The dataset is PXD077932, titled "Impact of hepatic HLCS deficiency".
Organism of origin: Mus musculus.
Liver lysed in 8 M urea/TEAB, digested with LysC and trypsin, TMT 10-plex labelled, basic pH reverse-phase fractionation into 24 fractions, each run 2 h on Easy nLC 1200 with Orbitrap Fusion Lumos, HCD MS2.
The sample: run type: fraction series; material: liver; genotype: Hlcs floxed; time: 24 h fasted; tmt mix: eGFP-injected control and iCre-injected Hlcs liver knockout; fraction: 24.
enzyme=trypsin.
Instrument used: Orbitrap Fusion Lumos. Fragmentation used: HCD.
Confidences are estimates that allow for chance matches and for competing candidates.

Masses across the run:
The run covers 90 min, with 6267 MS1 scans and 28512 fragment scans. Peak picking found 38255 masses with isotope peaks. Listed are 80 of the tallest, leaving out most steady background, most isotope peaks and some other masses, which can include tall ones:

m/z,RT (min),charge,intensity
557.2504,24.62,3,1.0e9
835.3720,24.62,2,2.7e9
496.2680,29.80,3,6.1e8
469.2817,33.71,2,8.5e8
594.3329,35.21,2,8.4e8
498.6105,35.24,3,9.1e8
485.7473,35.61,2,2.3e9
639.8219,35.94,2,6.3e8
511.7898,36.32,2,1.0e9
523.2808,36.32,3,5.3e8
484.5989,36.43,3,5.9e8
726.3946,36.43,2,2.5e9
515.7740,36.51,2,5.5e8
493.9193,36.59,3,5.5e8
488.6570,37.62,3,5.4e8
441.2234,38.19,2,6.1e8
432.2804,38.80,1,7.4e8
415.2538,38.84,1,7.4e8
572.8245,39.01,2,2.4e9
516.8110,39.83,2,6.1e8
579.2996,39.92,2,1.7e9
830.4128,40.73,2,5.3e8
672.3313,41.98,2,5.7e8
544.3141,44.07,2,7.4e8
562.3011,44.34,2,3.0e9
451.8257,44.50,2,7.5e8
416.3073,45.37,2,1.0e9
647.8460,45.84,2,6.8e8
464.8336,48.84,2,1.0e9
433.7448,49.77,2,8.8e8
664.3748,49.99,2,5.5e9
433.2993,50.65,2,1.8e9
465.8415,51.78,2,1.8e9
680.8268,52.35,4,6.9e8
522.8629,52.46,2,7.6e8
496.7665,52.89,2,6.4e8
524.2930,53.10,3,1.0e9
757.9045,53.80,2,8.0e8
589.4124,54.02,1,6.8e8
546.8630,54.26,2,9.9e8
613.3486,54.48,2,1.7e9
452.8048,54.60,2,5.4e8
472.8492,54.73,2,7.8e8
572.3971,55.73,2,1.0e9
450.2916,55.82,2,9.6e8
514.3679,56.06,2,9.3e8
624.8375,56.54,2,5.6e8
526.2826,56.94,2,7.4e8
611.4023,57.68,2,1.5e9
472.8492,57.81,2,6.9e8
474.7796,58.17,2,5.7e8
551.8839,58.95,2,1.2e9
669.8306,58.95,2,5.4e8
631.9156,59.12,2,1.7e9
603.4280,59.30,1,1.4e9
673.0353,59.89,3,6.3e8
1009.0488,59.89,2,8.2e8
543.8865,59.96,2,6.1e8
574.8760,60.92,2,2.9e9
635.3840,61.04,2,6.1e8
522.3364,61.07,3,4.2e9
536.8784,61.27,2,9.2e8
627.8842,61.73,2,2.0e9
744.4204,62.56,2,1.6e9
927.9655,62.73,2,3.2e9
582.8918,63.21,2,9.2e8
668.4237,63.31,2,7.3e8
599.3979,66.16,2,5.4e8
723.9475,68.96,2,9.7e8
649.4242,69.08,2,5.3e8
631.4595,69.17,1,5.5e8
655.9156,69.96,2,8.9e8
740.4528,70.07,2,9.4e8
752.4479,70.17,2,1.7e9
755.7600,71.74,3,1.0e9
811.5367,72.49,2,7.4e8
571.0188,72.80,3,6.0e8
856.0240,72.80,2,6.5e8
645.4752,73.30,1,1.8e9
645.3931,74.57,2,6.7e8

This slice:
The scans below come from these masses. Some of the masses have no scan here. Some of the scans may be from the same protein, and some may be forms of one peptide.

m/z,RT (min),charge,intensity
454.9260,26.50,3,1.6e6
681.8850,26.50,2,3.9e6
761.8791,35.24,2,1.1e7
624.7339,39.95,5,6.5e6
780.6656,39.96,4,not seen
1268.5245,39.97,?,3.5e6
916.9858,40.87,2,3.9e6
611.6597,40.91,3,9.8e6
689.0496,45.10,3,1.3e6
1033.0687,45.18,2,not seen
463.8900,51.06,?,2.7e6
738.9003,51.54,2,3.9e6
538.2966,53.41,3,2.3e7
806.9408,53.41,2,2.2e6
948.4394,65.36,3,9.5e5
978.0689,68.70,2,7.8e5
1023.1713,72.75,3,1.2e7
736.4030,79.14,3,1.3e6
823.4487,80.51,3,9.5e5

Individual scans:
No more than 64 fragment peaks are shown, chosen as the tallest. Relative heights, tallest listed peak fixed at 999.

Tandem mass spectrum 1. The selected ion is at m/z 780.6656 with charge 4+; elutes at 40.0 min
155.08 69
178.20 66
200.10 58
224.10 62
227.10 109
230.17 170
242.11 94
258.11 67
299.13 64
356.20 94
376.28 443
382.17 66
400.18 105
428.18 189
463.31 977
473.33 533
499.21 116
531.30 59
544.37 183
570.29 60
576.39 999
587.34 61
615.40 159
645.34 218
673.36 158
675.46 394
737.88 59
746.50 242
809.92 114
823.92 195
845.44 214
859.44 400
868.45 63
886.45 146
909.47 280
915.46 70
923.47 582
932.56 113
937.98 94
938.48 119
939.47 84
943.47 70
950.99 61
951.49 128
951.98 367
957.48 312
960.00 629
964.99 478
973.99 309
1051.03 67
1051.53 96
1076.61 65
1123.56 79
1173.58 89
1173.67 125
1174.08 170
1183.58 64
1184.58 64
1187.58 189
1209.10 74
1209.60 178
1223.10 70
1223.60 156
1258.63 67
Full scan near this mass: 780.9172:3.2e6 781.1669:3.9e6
Interpretation: AQRPSQVHGLRDETAAQTPGSGEAVLSK(tmt)
Certainty: 99%
From: Transport and Golgi organization protein 1 homolog (Mia3, Q8BI84)
Identified fragments: 155.08 int PG | 200.10 b2 | 224.10 int PGS-H2O | 230.17 intact tag | 242.11 int PGS | 258.11 int GEA | 299.13 int PGSG | 356.20 b3 | 376.28 y1 | 428.18 int PGSGE | 463.31 y2 | 499.21 int PGSGEA | 576.39 y3 | 587.34 y10++ | 673.36 b12++ | 675.46 y4 | 737.88 b13++ | 746.50 y5 | 823.92 b15++ | 859.44 b16++ | 886.45 b26+++ | 915.46 b27+++ | 923.47 b17++ | 932.56 y7 | 964.99 b18-H2O++ | 973.99 b18++ | 1051.03 b20++ | 1051.53 b20++ M+1 | 1076.61 y9 | 1173.67 y10 | 1187.58 b23++ | 1223.10 b24++ | 1223.60 b24++ M+1

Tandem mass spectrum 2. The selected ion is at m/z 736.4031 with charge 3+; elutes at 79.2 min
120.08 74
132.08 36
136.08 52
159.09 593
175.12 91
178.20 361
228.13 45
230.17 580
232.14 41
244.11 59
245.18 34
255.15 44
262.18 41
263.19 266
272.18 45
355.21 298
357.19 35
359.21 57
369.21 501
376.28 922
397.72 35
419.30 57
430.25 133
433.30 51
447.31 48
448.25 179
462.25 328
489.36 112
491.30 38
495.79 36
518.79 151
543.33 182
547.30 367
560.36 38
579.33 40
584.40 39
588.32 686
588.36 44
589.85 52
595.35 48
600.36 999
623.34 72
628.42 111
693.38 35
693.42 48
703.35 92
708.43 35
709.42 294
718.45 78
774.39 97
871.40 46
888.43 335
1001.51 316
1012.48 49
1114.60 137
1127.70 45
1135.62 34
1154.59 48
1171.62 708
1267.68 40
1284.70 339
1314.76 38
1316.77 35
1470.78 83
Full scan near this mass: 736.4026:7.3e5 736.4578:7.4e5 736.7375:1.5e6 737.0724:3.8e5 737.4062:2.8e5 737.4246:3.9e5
Interpretation: (tmt)-EALGHWLGLLNADGWIGR
Certainty: 99%
From: Mannosyl-oligosaccharide glucosidase (Mogs, Q80UM7)
Identified fragments: 159.09 Imm-W | 175.12 y1 | 228.13 int LN | 230.17 intact tag | 232.14 y2 | 244.11 int GW | 357.19 int WLG | 359.21 b1 | 369.21 b5++ | 430.25 b2 | 462.25 b6++ | 518.79 b7++ | 543.33 b3 | 547.30 b8++ | 588.32 y5 | 600.36 b4 | 703.35 y6 | 774.39 y7 | 871.40 y8-NH3 | 888.43 y8 | 1001.51 y9 | 1114.60 y10 | 1154.59 y11-NH3 | 1171.62 y11 | 1267.68 y12-NH3 | 1284.70 y12 | 1470.78 y13

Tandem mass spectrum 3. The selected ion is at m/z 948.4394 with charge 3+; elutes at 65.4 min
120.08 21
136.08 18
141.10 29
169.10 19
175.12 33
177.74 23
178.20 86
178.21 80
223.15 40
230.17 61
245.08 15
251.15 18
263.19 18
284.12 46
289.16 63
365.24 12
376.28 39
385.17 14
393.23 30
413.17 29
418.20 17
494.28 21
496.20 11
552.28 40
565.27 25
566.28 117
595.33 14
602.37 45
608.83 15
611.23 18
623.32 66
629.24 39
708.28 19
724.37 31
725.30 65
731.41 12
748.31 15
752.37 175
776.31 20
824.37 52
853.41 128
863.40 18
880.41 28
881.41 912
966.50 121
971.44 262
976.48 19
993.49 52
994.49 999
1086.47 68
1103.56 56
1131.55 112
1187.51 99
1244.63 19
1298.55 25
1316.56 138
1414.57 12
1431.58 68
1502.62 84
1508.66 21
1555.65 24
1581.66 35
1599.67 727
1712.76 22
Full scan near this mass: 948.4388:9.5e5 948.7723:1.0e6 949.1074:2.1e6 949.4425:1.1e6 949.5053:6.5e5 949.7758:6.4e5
Interpretation: (tmt)-YTEEELHIPADETDFVC(cam)FEGGR
Certainty: 99%
From: Transport and Golgi organization protein 1 homolog (Mia3, Q8BI84)
Identified fragments: 120.08 Imm-F | 136.08 Imm-Y | 141.10 int PA-CO | 169.10 int PA | 175.12 y1 | 223.15 int LH-CO | 230.17 intact tag | 245.08 int DE | 251.15 int LH | 284.12 int PAD | 289.16 y3 | 365.24 a1 | 393.23 b1 | 413.17 int PADE | 418.20 y4 | 494.28 b2 | 565.27 y5 | 566.28 b7++ | 595.33 a3 | 623.32 b3 | 629.24 int PADETD | 708.28 y6-NH3 | 724.37 a4 | 725.30 y6 | 752.37 b4 | 824.37 y7 | 853.41 a5 | 863.40 b5-H2O | 881.41 b5 | 966.50 a6 | 971.44 y8 | 976.48 b6-H2O | 994.49 b6 | 1086.47 y9 | 1103.56 a7 | 1131.55 b7 | 1187.51 y10 | 1244.63 b8 | 1298.55 y11-H2O | 1316.56 y11 | 1414.57 y12-NH3 | 1431.58 y12 | 1502.62 y13 | 1581.66 y14-H2O | 1599.67 y14 | 1712.76 y15

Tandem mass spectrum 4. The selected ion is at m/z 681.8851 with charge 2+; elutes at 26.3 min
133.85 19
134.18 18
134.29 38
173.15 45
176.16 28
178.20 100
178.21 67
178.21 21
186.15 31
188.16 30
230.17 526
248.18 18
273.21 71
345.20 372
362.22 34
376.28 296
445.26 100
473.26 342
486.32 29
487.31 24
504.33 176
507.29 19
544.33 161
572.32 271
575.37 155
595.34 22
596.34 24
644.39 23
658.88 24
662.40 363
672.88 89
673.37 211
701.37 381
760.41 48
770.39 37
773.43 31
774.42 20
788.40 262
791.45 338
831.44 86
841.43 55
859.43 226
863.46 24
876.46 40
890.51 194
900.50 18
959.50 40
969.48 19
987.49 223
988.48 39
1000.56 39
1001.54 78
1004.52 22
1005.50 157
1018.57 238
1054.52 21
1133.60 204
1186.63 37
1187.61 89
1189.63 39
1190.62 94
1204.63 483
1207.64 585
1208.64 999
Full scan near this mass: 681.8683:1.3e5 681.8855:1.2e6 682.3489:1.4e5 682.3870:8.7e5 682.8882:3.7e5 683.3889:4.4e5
Interpretation: (tmt)-DQVESAQK(tmt)
Certainty: 99%
From: Lymphatic vessel endothelial hyaluronic acid receptor 1 (Lyve1, Q8BHC0)
Identified fragments: 230.17 intact tag | 345.20 b1 | 376.28 y1 | 445.26 a2 | 473.26 b2 | 486.32 y2-H2O | 487.31 y2-NH3 | 504.33 y2 | 544.33 a3 | 572.32 b3 | 575.37 y3 | 644.39 y4-H2O | 662.40 y4 | 672.88 precursor-H2O++ | 673.37 precursor-NH3++ | 701.37 b4 | 760.41 a5 | 770.39 b5-H2O | 773.43 y5-H2O | 774.42 y5-NH3 | 788.40 b5 | 791.45 y5 | 831.44 a6 | 841.43 b6-H2O | 859.43 b6 | 890.51 y6 | 959.50 a7 | 969.48 b7-H2O | 987.49 b7 | 1000.56 y7-H2O | 1001.54 y7-NH3 | 1018.57 y7

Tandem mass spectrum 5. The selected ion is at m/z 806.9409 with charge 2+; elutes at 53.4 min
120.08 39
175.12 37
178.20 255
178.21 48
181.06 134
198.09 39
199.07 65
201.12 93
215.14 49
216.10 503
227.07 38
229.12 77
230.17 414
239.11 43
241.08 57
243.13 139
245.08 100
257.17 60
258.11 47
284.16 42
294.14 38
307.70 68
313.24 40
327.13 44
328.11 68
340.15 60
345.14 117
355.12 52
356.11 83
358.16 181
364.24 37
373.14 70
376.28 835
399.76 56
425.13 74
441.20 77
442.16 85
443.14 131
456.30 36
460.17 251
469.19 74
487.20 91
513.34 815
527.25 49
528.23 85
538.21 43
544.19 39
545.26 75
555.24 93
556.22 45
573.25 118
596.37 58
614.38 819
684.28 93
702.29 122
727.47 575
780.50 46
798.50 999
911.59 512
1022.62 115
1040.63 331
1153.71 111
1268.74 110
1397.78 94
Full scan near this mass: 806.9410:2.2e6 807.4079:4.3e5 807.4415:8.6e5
Interpretation: SQEDLEIALTHK(tmt)
Certainty: 99%
From: Transport and Golgi organization protein 1 homolog (Mia3, Q8BI84)
Identified fragments: 198.09 b2-H2O | 199.07 b2-NH3 | 201.12 int DL-CO | 215.14 int LT | 216.10 b2 | 227.07 int ED-H2O | 229.12 int DL | 230.17 intact tag | 239.11 int TH | 243.13 int LE | 245.08 int ED | 258.11 int QE | 327.13 b3-H2O | 328.11 b3-NH3 | 340.15 int EDL-H2O | 345.14 b3 | 355.12 int QED-H2O | 358.16 int EDL | 373.14 int QED | 376.28 y1 | 442.16 b4-H2O | 443.14 b4-NH3 | 456.30 y6++ | 460.17 b4 | 487.20 int EDLE | 513.34 y2 | 545.26 a5 | 555.24 b5-H2O | 556.22 b5-NH3 | 573.25 b5 | 596.37 y3-H2O | 614.38 y3 | 684.28 b6-H2O | 702.29 b6 | 727.47 y4 | 780.50 y5-H2O | 798.50 y5 | 911.59 y6 | 1022.62 y7-H2O | 1040.63 y7 | 1153.71 y8 | 1268.74 y9 | 1397.78 y10

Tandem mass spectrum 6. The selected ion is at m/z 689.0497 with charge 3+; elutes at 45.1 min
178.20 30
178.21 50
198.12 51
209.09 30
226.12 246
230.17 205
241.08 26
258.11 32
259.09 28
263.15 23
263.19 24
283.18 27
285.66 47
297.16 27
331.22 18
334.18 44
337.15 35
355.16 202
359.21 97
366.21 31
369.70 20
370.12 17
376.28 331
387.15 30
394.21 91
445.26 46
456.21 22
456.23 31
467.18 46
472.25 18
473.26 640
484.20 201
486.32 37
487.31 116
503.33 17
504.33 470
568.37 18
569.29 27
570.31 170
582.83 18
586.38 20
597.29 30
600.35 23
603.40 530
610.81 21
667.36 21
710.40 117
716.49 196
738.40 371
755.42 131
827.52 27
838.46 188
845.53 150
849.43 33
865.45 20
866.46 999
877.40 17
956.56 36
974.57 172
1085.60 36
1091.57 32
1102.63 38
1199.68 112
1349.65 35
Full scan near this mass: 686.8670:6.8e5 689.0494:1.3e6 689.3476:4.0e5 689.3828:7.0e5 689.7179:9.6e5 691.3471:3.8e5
Interpretation: (tmt)-ENPPAQPQEEIVQK(tmt)
Certainty: 99%
From: Extracellular matrix protein 1 (Ecm1, F8WI14)
Identified fragments: 198.12 int QP-CO | 226.12 int QP | 230.17 intact tag | 241.08 int EE-H2O | 258.11 int QE | 259.09 int EE | 297.16 int PAQ | 331.22 a1 | 337.15 int PQE-H2O | 355.16 int PQE | 359.21 b1 | 376.28 y1 | 387.15 int QEE | 394.21 int PPAQ | 445.26 a2 | 456.23 b2-NH3 | 473.26 b2 | 484.20 int PQEE | 486.32 y2-H2O | 487.31 y2-NH3 | 504.33 y2 | 570.31 b3 | 586.38 y3-NH3 | 597.29 int PQEEI | 600.35 y8++ | 603.40 y3 | 667.36 b4 | 710.40 a5 | 716.49 y4 | 738.40 b5 | 827.52 y5-H2O | 838.46 a6 | 845.53 y5 | 849.43 b6-NH3 | 866.46 b6 | 956.56 y6-H2O | 974.57 y6 | 1085.60 y7-NH3 | 1091.57 b8 | 1102.63 y7 | 1199.68 y8 | 1349.65 b10

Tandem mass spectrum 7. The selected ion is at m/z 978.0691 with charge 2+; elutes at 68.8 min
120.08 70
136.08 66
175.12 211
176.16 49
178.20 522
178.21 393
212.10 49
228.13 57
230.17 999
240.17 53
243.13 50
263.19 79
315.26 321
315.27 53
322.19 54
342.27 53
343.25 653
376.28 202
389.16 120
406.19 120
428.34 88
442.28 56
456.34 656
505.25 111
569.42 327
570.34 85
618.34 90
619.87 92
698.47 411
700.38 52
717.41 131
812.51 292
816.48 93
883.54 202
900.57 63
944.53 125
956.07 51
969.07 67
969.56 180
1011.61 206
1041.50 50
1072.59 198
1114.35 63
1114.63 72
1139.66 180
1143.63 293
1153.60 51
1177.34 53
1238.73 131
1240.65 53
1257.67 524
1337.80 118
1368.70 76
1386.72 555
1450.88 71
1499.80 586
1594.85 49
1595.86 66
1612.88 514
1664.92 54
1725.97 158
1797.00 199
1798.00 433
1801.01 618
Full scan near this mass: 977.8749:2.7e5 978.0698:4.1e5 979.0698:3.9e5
Interpretation: (tmt)-LLLENAQQVVLVC(cam)AR
Certainty: 99%
From: Probable imidazolonepropionase (Amdhd1, Q9DBA8)
Identified fragments: 175.12 y1 | 228.13 int QV | 230.17 intact tag | 243.13 int LE | 315.26 a1 | 343.25 b1 | 389.16 y3-NH3 | 406.19 y3 | 428.34 a2 | 456.34 b2 | 505.25 y4 | 569.42 b3 | 618.34 y5 | 698.47 b4 | 700.38 y6-NH3 | 717.41 y6 | 812.51 b5 | 816.48 y7 | 883.54 b6 | 944.53 y8 | 969.07 precursor-H2O++ | 969.56 precursor-NH3++ | 1011.61 b7 | 1072.59 y9 | 1139.66 b8 | 1143.63 y10 | 1238.73 b9 | 1240.65 y11-NH3 | 1257.67 y11 | 1337.80 b10 | 1368.70 y12-H2O | 1386.72 y12 | 1450.88 b11 | 1499.80 y13 | 1595.86 y14-NH3 | 1612.88 y14

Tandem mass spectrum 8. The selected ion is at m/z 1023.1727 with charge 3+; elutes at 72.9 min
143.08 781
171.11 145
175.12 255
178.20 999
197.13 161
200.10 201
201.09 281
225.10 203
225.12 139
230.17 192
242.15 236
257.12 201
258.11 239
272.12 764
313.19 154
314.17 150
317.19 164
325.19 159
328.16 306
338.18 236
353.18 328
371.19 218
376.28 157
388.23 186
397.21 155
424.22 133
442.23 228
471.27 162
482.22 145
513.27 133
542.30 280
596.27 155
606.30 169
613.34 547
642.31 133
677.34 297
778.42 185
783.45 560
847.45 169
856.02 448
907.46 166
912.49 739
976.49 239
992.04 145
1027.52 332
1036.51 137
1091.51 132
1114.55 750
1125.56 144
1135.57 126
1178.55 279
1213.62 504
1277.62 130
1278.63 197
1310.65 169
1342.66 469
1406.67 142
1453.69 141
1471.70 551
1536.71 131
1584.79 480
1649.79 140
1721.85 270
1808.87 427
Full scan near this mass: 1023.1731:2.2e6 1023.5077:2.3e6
Interpretation: AAELGAELGAQAISHLEEVSDEGIAAM(ox)AAAR
Certainty: 99%
From: Probable imidazolonepropionase (Amdhd1, Q9DBA8)
Identified fragments: 143.08 b2 | 175.12 y1 | 242.15 int LGA | 257.12 int GAQ | 258.11 int GAE | 272.12 b3 | 313.19 int QAI | 314.17 int AEL | 317.19 y3 | 328.16 int GAQA | 338.18 int ISH | 371.19 int AELG | 388.23 y4 | 442.23 b5 | 471.27 y5-CH4SO | 513.27 b6 | 542.30 y6-CH4SO | 606.30 y6 | 613.34 y7-CH4SO | 642.31 b7 | 677.34 y7 | 783.45 y9-CH4SO | 847.45 y9 | 912.49 y10-CH4SO | 976.49 y10 | 1027.52 y11-CH4SO | 1091.51 y11 | 1114.55 y12-CH4SO | 1178.55 y12 | 1213.62 y13-CH4SO | 1277.62 y13 | 1278.63 y13 M+1 | 1342.66 y14-CH4SO | 1406.67 y14 | 1471.70 y15-CH4SO | 1584.79 y16-CH4SO | 1721.85 y17-CH4SO | 1808.87 y18-CH4SO

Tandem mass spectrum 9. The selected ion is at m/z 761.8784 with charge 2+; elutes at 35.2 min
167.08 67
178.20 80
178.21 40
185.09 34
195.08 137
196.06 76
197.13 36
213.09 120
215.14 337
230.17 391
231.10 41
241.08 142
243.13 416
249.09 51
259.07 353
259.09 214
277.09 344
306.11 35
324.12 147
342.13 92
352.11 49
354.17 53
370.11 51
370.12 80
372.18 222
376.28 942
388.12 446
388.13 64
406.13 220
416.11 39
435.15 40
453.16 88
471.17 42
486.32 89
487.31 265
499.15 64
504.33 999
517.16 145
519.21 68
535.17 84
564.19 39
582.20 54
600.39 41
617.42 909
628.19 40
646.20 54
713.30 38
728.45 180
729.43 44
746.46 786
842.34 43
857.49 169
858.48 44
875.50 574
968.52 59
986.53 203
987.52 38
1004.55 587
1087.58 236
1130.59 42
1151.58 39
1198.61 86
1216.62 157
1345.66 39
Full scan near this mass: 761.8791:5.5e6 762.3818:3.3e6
Interpretation: IEEM(ox)EEELQK(tmt)
Certainty: 99%
From: Transport and Golgi organization protein 1 homolog (Mia3, Q8BI84)
Identified fragments: 215.14 a2 | 230.17 intact tag | 231.10 int EE-CO | 241.08 int EE-H2O | 243.13 b2 | 249.09 int EM(ox)-CO | 259.07 int EM(ox)-H2O | 259.09 int EE | 277.09 int EM(ox) | 354.17 b3-H2O | 370.12 int EEE-H2O | 372.18 b3 | 376.28 y1 | 388.12 int EEM(ox)-H2O | 388.13 int EEE | 406.13 int EEM(ox) | 486.32 y2-H2O | 487.31 y2-NH3 | 504.33 y2 | 519.21 b4 | 535.17 int EEM(ox)E | 600.39 y3-NH3 | 617.42 y3 | 713.30 b6-CH4SO | 728.45 y4-H2O | 729.43 y4-NH3 | 746.46 y4 | 842.34 b7-CH4SO | 857.49 y5-H2O | 858.48 y5-NH3 | 875.50 y5 | 986.53 y6-H2O | 987.52 y6-NH3 | 1004.55 y6 | 1087.58 y7-CH4SO | 1151.58 y7 | 1216.62 y8-CH4SO | 1345.66 y9-CH4SO

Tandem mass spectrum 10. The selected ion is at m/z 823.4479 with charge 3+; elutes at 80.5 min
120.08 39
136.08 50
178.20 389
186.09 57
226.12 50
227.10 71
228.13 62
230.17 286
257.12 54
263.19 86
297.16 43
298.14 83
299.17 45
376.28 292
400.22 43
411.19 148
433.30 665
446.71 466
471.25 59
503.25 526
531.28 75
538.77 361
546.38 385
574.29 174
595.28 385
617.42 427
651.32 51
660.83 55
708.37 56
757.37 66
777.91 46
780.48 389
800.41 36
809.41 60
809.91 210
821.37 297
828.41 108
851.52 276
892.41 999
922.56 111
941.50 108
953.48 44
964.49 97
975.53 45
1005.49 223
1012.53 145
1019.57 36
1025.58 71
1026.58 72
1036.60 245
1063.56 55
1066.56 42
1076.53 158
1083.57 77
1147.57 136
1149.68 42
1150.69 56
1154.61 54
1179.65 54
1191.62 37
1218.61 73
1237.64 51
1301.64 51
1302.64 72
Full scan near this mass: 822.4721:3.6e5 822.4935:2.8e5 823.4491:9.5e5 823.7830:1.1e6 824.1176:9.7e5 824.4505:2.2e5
Interpretation: (tmt)-M(ox)SMPEALAAATINAAYALGK(tmt)
Certainty: 70%
Next best: (tmt)-MSM(ox)PEALAAATINAAYALGK(tmt), 25%
From: Probable imidazolonepropionase (Amdhd1, Q9DBA8)
Identified fragments under the best match: 136.08 Imm-Y | 186.09 int NA | 227.10 int PE | 228.13 int IN | 230.17 intact tag | 257.12 int NAA | 298.14 int PEA | 299.17 int INA | 376.28 y1 | 400.22 int ATIN | 433.30 y2 | 531.28 b3-CH4SO | 546.38 y3 | 595.28 b3 | 617.42 y4 | 757.37 b5-CH4SO | 780.48 y5 | 821.37 b5 | 828.41 b6-CH4SO | 851.52 y6 | 892.41 b6 | 922.56 y7 | 941.50 b7-CH4SO | 1005.49 b7 | 1012.53 b8-CH4SO | 1019.57 y8-NH3 | 1036.60 y8 | 1076.53 b8 | 1083.57 b9-CH4SO | 1147.57 b9 | 1149.68 y9 | 1150.69 y9 M+1 | 1154.61 b10-CH4SO | 1218.61 b10 | 1301.64 b11-H2O | 1302.64 b11-H2O M+1

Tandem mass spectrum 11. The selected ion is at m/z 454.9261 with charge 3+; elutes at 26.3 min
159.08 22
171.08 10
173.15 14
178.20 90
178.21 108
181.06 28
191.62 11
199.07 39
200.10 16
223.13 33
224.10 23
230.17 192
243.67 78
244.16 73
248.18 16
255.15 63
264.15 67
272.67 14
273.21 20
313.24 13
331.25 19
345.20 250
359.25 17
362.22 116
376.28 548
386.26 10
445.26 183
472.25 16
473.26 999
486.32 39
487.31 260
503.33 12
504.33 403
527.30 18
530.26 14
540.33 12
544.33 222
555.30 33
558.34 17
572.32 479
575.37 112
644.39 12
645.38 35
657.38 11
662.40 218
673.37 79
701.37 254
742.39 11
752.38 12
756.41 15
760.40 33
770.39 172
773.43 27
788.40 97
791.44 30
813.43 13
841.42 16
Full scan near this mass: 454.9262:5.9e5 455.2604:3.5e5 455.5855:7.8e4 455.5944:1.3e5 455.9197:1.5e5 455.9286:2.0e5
Same neutral mass as scan 4, at another charge and at about the same time. Shared peaks include that scan's b3, b4, b5, y1, y2, y3, y4 and y5.
Interpretation: (tmt)-DQVESAQK(tmt)
Certainty: 99%
From: Lymphatic vessel endothelial hyaluronic acid receptor 1 (Lyve1, Q8BHC0)
Identified fragments: 159.08 int SA | 200.10 int AQ | 230.17 intact tag | 244.16 y2-NH3++ | 345.20 b1 | 359.25 y1-NH3 | 376.28 y1 | 445.26 a2 | 473.26 b2 | 486.32 y2-H2O | 487.31 y2-NH3 | 504.33 y2 | 544.33 a3 | 555.30 b3-NH3 | 558.34 y3-NH3 | 572.32 b3 | 575.37 y3 | 644.39 y4-H2O | 645.38 y4-NH3 | 662.40 y4 | 673.37 a4 | 701.37 b4 | 760.40 a5 | 770.39 b5-H2O | 773.43 y5-H2O | 788.40 b5 | 791.44 y5 | 841.42 b6-H2O

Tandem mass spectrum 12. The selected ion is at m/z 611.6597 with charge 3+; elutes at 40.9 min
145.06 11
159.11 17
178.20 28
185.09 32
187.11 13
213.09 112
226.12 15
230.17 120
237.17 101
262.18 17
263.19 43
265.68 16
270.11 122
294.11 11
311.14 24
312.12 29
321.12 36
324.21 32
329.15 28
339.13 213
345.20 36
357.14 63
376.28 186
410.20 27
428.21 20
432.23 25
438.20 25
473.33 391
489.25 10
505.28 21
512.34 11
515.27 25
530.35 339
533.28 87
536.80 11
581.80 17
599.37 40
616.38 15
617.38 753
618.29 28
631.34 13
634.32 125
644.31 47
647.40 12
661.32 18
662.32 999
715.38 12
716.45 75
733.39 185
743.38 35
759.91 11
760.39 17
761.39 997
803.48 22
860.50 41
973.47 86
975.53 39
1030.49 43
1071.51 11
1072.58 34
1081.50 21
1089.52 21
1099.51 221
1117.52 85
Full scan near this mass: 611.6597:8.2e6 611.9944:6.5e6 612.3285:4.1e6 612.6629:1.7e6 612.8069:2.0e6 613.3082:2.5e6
Interpretation: (tmt)-DSTEVPDGSVSGPK(tmt)
Certainty: 99%
From: Transport and Golgi organization protein 1 homolog (Mia3, Q8BI84)
Identified fragments: 145.06 int GS | 159.11 int SV-CO | 185.09 int PD-CO | 187.11 int SV | 213.09 int PD | 230.17 intact tag | 237.17 y2++ | 265.68 y3++ | 270.11 int PDG | 345.20 b1 | 357.14 int PDGS | 376.28 y1 | 432.23 b2 | 473.33 y2 | 505.28 a3 | 512.34 y3-H2O | 515.27 b3-H2O | 530.35 y3 | 533.28 b3 | 536.80 y9++ | 599.37 y4-H2O | 617.38 y4 | 634.32 a4 | 644.31 b4-H2O | 662.32 b4 | 716.45 y5 | 733.39 a5 | 743.38 b5-H2O | 761.39 b5 | 803.48 y6 | 860.50 y7 | 973.47 b7 | 975.53 y8 | 1030.49 b8 | 1072.58 y9 | 1089.52 a9 | 1099.51 b9-H2O | 1117.52 b9

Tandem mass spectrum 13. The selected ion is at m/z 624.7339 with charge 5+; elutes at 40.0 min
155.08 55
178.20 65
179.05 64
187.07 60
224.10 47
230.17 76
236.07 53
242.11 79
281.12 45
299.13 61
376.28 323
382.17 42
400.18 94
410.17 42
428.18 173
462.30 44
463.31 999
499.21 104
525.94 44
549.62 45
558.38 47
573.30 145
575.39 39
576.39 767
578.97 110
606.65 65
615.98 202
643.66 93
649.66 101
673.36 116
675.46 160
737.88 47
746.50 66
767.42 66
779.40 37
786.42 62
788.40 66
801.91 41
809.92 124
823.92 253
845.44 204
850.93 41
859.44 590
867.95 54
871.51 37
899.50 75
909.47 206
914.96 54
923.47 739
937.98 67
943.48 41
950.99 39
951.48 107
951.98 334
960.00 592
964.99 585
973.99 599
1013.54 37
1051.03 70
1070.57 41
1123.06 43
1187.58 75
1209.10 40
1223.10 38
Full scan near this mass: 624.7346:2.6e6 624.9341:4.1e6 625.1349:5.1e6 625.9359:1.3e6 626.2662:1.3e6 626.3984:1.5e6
The same neutral mass as scan 1, at another charge and at about the same time. Recurring here: that scan's b20++, b23++, b24++, y1, y2, y3, y4 and y5.
Interpretation: AQRPSQVHGLRDETAAQTPGSGEAVLSK(tmt)
Certainty: 99%
From: Transport and Golgi organization protein 1 homolog (Mia3, Q8BI84)
Identified fragments: 155.08 int PG | 187.07 int GE | 224.10 int PGS-H2O | 230.17 intact tag | 242.11 int PGS | 299.13 int PGSG | 376.28 y1 | 428.18 int PGSGE | 463.31 y2 | 499.21 int PGSGEA | 525.94 b14+++ | 549.62 b15+++ | 558.38 y3-H2O | 573.30 b16+++ | 576.39 y3 | 615.98 b17+++ | 649.66 b18+++ | 673.36 b12++ | 675.46 y4 | 737.88 b13++ | 746.50 y5 | 767.42 b7 | 779.40 b14-H2O++ | 788.40 b14++ | 823.92 b15++ | 850.93 b16-NH3++ | 859.44 b16++ | 914.96 b17-NH3++ | 923.47 b17++ | 964.99 b18-H2O++ | 973.99 b18++ | 1051.03 b20++ | 1123.06 b22++ | 1187.58 b23++ | 1223.10 b24++

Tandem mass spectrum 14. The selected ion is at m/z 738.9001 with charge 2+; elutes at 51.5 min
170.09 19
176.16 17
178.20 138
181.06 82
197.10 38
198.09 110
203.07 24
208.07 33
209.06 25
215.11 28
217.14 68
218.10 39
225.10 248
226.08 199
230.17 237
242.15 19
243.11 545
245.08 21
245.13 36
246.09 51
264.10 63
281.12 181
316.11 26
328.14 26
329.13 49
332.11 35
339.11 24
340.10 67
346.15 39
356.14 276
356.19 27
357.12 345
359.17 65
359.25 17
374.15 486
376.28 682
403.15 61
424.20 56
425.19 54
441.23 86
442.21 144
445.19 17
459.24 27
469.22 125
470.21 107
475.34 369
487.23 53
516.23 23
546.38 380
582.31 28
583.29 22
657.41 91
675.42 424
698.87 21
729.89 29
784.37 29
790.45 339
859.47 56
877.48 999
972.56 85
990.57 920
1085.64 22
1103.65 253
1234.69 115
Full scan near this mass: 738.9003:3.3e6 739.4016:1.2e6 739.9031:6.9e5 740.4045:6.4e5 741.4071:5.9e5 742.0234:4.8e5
Interpretation: QNMILSDEAVK(tmt)
Certainty: 99%
From: Transport and Golgi organization protein 1 homolog (Mia3, Q8BI84)
Identified fragments: 203.07 int SD | 215.11 a2 | 217.14 int MI-CO | 218.10 int NM-CO | 225.10 b2-H2O | 226.08 b2-NH3 | 230.17 intact tag | 243.11 b2 | 245.08 int DE | 245.13 int MI | 246.09 int NM | 316.11 int DEA | 332.11 int SDE | 346.15 a3 | 356.14 b3-H2O | 357.12 b3-NH3 | 359.17 int NMI | 359.25 y1-NH3 | 374.15 b3 | 376.28 y1 | 403.15 int SDEA | 445.19 int LSDE | 459.24 a4 | 469.22 b4-H2O | 470.21 b4-NH3 | 475.34 y2 | 487.23 b4 | 546.38 y3 | 582.31 b5-H2O | 583.29 b5-NH3 | 657.41 y4-H2O | 675.42 y4 | 729.89 precursor-H2O++ | 784.37 b7-H2O | 790.45 y5 | 859.47 y6-H2O | 877.48 y6 | 972.56 y7-H2O | 990.57 y7 | 1085.64 y8-H2O | 1103.65 y8 | 1234.69 y9

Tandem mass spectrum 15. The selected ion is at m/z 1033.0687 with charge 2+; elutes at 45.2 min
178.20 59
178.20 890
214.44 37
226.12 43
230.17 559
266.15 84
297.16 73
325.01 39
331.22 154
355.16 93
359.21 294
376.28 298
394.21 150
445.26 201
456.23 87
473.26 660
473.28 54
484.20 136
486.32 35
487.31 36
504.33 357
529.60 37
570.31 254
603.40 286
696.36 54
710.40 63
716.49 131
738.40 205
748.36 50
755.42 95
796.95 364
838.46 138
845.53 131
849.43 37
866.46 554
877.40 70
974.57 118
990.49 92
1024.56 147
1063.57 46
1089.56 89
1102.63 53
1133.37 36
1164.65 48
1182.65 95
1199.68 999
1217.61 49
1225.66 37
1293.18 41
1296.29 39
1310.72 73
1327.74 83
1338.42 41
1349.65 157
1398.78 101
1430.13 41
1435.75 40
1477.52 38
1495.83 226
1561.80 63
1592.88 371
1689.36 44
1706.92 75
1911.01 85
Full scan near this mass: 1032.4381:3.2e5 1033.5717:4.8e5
Same neutral mass as scan 6, in a different charge state and at about the same time. Shared peaks include that scan's y1, y2, y3, y4, y5, y6, y7 and y8.
Interpretation: (tmt)-ENPPAQPQEEIVQK(tmt)
Certainty: 99%
From: Extracellular matrix protein 1 (Ecm1, F8WI14)
Identified fragments: 226.12 int QP | 230.17 intact tag | 266.15 int PPA | 297.16 int PAQ | 331.22 a1 | 355.16 int PQE | 359.21 b1 | 376.28 y1 | 394.21 int PPAQ | 445.26 a2 | 456.23 b2-NH3 | 473.26 b2 | 484.20 int PQEE | 486.32 y2-H2O | 487.31 y2-NH3 | 504.33 y2 | 570.31 b3 | 603.40 y3 | 696.36 int PQEEIV | 710.40 a5 | 716.49 y4 | 738.40 b5 | 796.95 y12++ | 838.46 a6 | 845.53 y5 | 849.43 b6-NH3 | 866.46 b6 | 974.57 y6 | 1024.56 precursor-NH3++ | 1102.63 y7 | 1182.65 y8-NH3 | 1199.68 y8 | 1310.72 y9-NH3 | 1327.74 y9 | 1349.65 b10 | 1398.78 y10 | 1495.83 y11 | 1561.80 b12 | 1592.88 y12 | 1706.92 y13

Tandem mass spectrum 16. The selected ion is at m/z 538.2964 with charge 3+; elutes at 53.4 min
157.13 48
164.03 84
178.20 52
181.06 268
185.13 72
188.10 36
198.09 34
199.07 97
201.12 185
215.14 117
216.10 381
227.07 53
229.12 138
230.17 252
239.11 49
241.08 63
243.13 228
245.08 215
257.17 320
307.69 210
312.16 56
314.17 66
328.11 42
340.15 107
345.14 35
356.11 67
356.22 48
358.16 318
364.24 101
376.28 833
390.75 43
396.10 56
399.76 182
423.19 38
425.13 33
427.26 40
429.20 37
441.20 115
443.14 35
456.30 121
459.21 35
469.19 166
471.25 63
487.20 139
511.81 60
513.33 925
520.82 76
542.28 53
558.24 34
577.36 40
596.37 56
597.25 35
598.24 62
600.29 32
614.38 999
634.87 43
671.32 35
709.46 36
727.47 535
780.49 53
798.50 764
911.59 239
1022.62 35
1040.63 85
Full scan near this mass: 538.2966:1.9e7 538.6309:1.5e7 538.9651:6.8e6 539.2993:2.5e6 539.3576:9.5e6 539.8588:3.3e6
Same neutral mass as scan 5, in a different charge state and at about the same time. Shared peaks include scan 5's y1, y2, y3, y4, y5, y6, y6++ and y7.
Interpretation: SQEDLEIALTHK(tmt)
Certainty: 99%
From: Transport and Golgi organization protein 1 homolog (Mia3, Q8BI84)
Identified fragments: 157.13 int IA-CO | 185.13 int IA | 188.10 a2 | 198.09 b2-H2O | 199.07 b2-NH3 | 201.12 int DL-CO | 215.14 int LT | 216.10 b2 | 227.07 int ED-H2O | 229.12 int DL | 230.17 intact tag | 239.11 int TH | 243.13 int LE | 245.08 int ED | 257.17 y2++ | 307.69 y3++ | 314.17 int EIA | 328.11 b3-NH3 | 340.15 int EDL-H2O | 345.14 b3 | 356.22 int LEI | 358.16 int EDL | 364.24 y4++ | 376.28 y1 | 390.75 y5-H2O++ | 399.76 y5++ | 427.26 int LEIA | 443.14 b4-NH3 | 456.30 y6++ | 471.25 int DLEI | 487.20 int EDLE | 511.81 y7-H2O++ | 513.33 y2 | 520.82 y7++ | 577.36 y8++ | 596.37 y3-H2O | 614.38 y3 | 634.87 y9++ | 709.46 y4-H2O | 727.47 y4 | 780.49 y5-H2O | 798.50 y5 | 911.59 y6 | 1022.62 y7-H2O | 1040.63 y7

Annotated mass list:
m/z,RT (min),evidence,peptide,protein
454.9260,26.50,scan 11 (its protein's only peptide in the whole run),(tmt)-DQVESAQK(tmt),Lyve1 (rests on one peptide)
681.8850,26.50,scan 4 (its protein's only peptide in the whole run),(tmt)-DQVESAQK(tmt),Lyve1 (rests on one peptide)
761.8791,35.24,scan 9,IEEM(ox)EEELQK(tmt),Mia3
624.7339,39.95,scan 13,AQRPSQVHGLRDETAAQTPGSGEAVLSK(tmt),Mia3
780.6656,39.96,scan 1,AQRPSQVHGLRDETAAQTPGSGEAVLSK(tmt),Mia3
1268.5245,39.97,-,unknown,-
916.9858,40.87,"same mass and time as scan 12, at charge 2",(tmt)-DSTEVPDGSVSGPK(tmt),Mia3
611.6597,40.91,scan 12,(tmt)-DSTEVPDGSVSGPK(tmt),Mia3
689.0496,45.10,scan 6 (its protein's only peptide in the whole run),(tmt)-ENPPAQPQEEIVQK(tmt),Ecm1 (rests on one peptide)
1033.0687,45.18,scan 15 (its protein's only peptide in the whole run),(tmt)-ENPPAQPQEEIVQK(tmt),Ecm1 (rests on one peptide)
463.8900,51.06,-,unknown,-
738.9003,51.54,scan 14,QNMILSDEAVK(tmt),Mia3
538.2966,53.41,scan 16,SQEDLEIALTHK(tmt),Mia3
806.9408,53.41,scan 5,SQEDLEIALTHK(tmt),Mia3
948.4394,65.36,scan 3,(tmt)-YTEEELHIPADETDFVC(cam)FEGGR,Mia3
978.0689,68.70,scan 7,(tmt)-LLLENAQQVVLVC(cam)AR,Amdhd1
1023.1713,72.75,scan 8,AAELGAELGAQAISHLEEVSDEGIAAM(ox)AAAR,Amdhd1
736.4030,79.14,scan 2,(tmt)-EALGHWLGLLNADGWIGR,Mogs
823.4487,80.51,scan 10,(tmt)-M(ox)SMPEALAAATINAAYALGK(tmt) (site uncertain),Amdhd1

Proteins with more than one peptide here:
- Scans 1, 3, 5, 9, 12, 13, 14 and 16: 6 peptides of Transport and Golgi organization protein 1 homolog (Mia3, Q8BI84). These scans cover residues 108-129, 576-589, 800-827, 1281-1291, 1414-1425 and 1600-1609 of its 1930 residues.
- Scans 7, 8 and 10: 3 peptides of Probable imidazolonepropionase (Amdhd1, Q9DBA8). These scans cover residues 7-21, 269-299 and 357-376 of its 426 residues.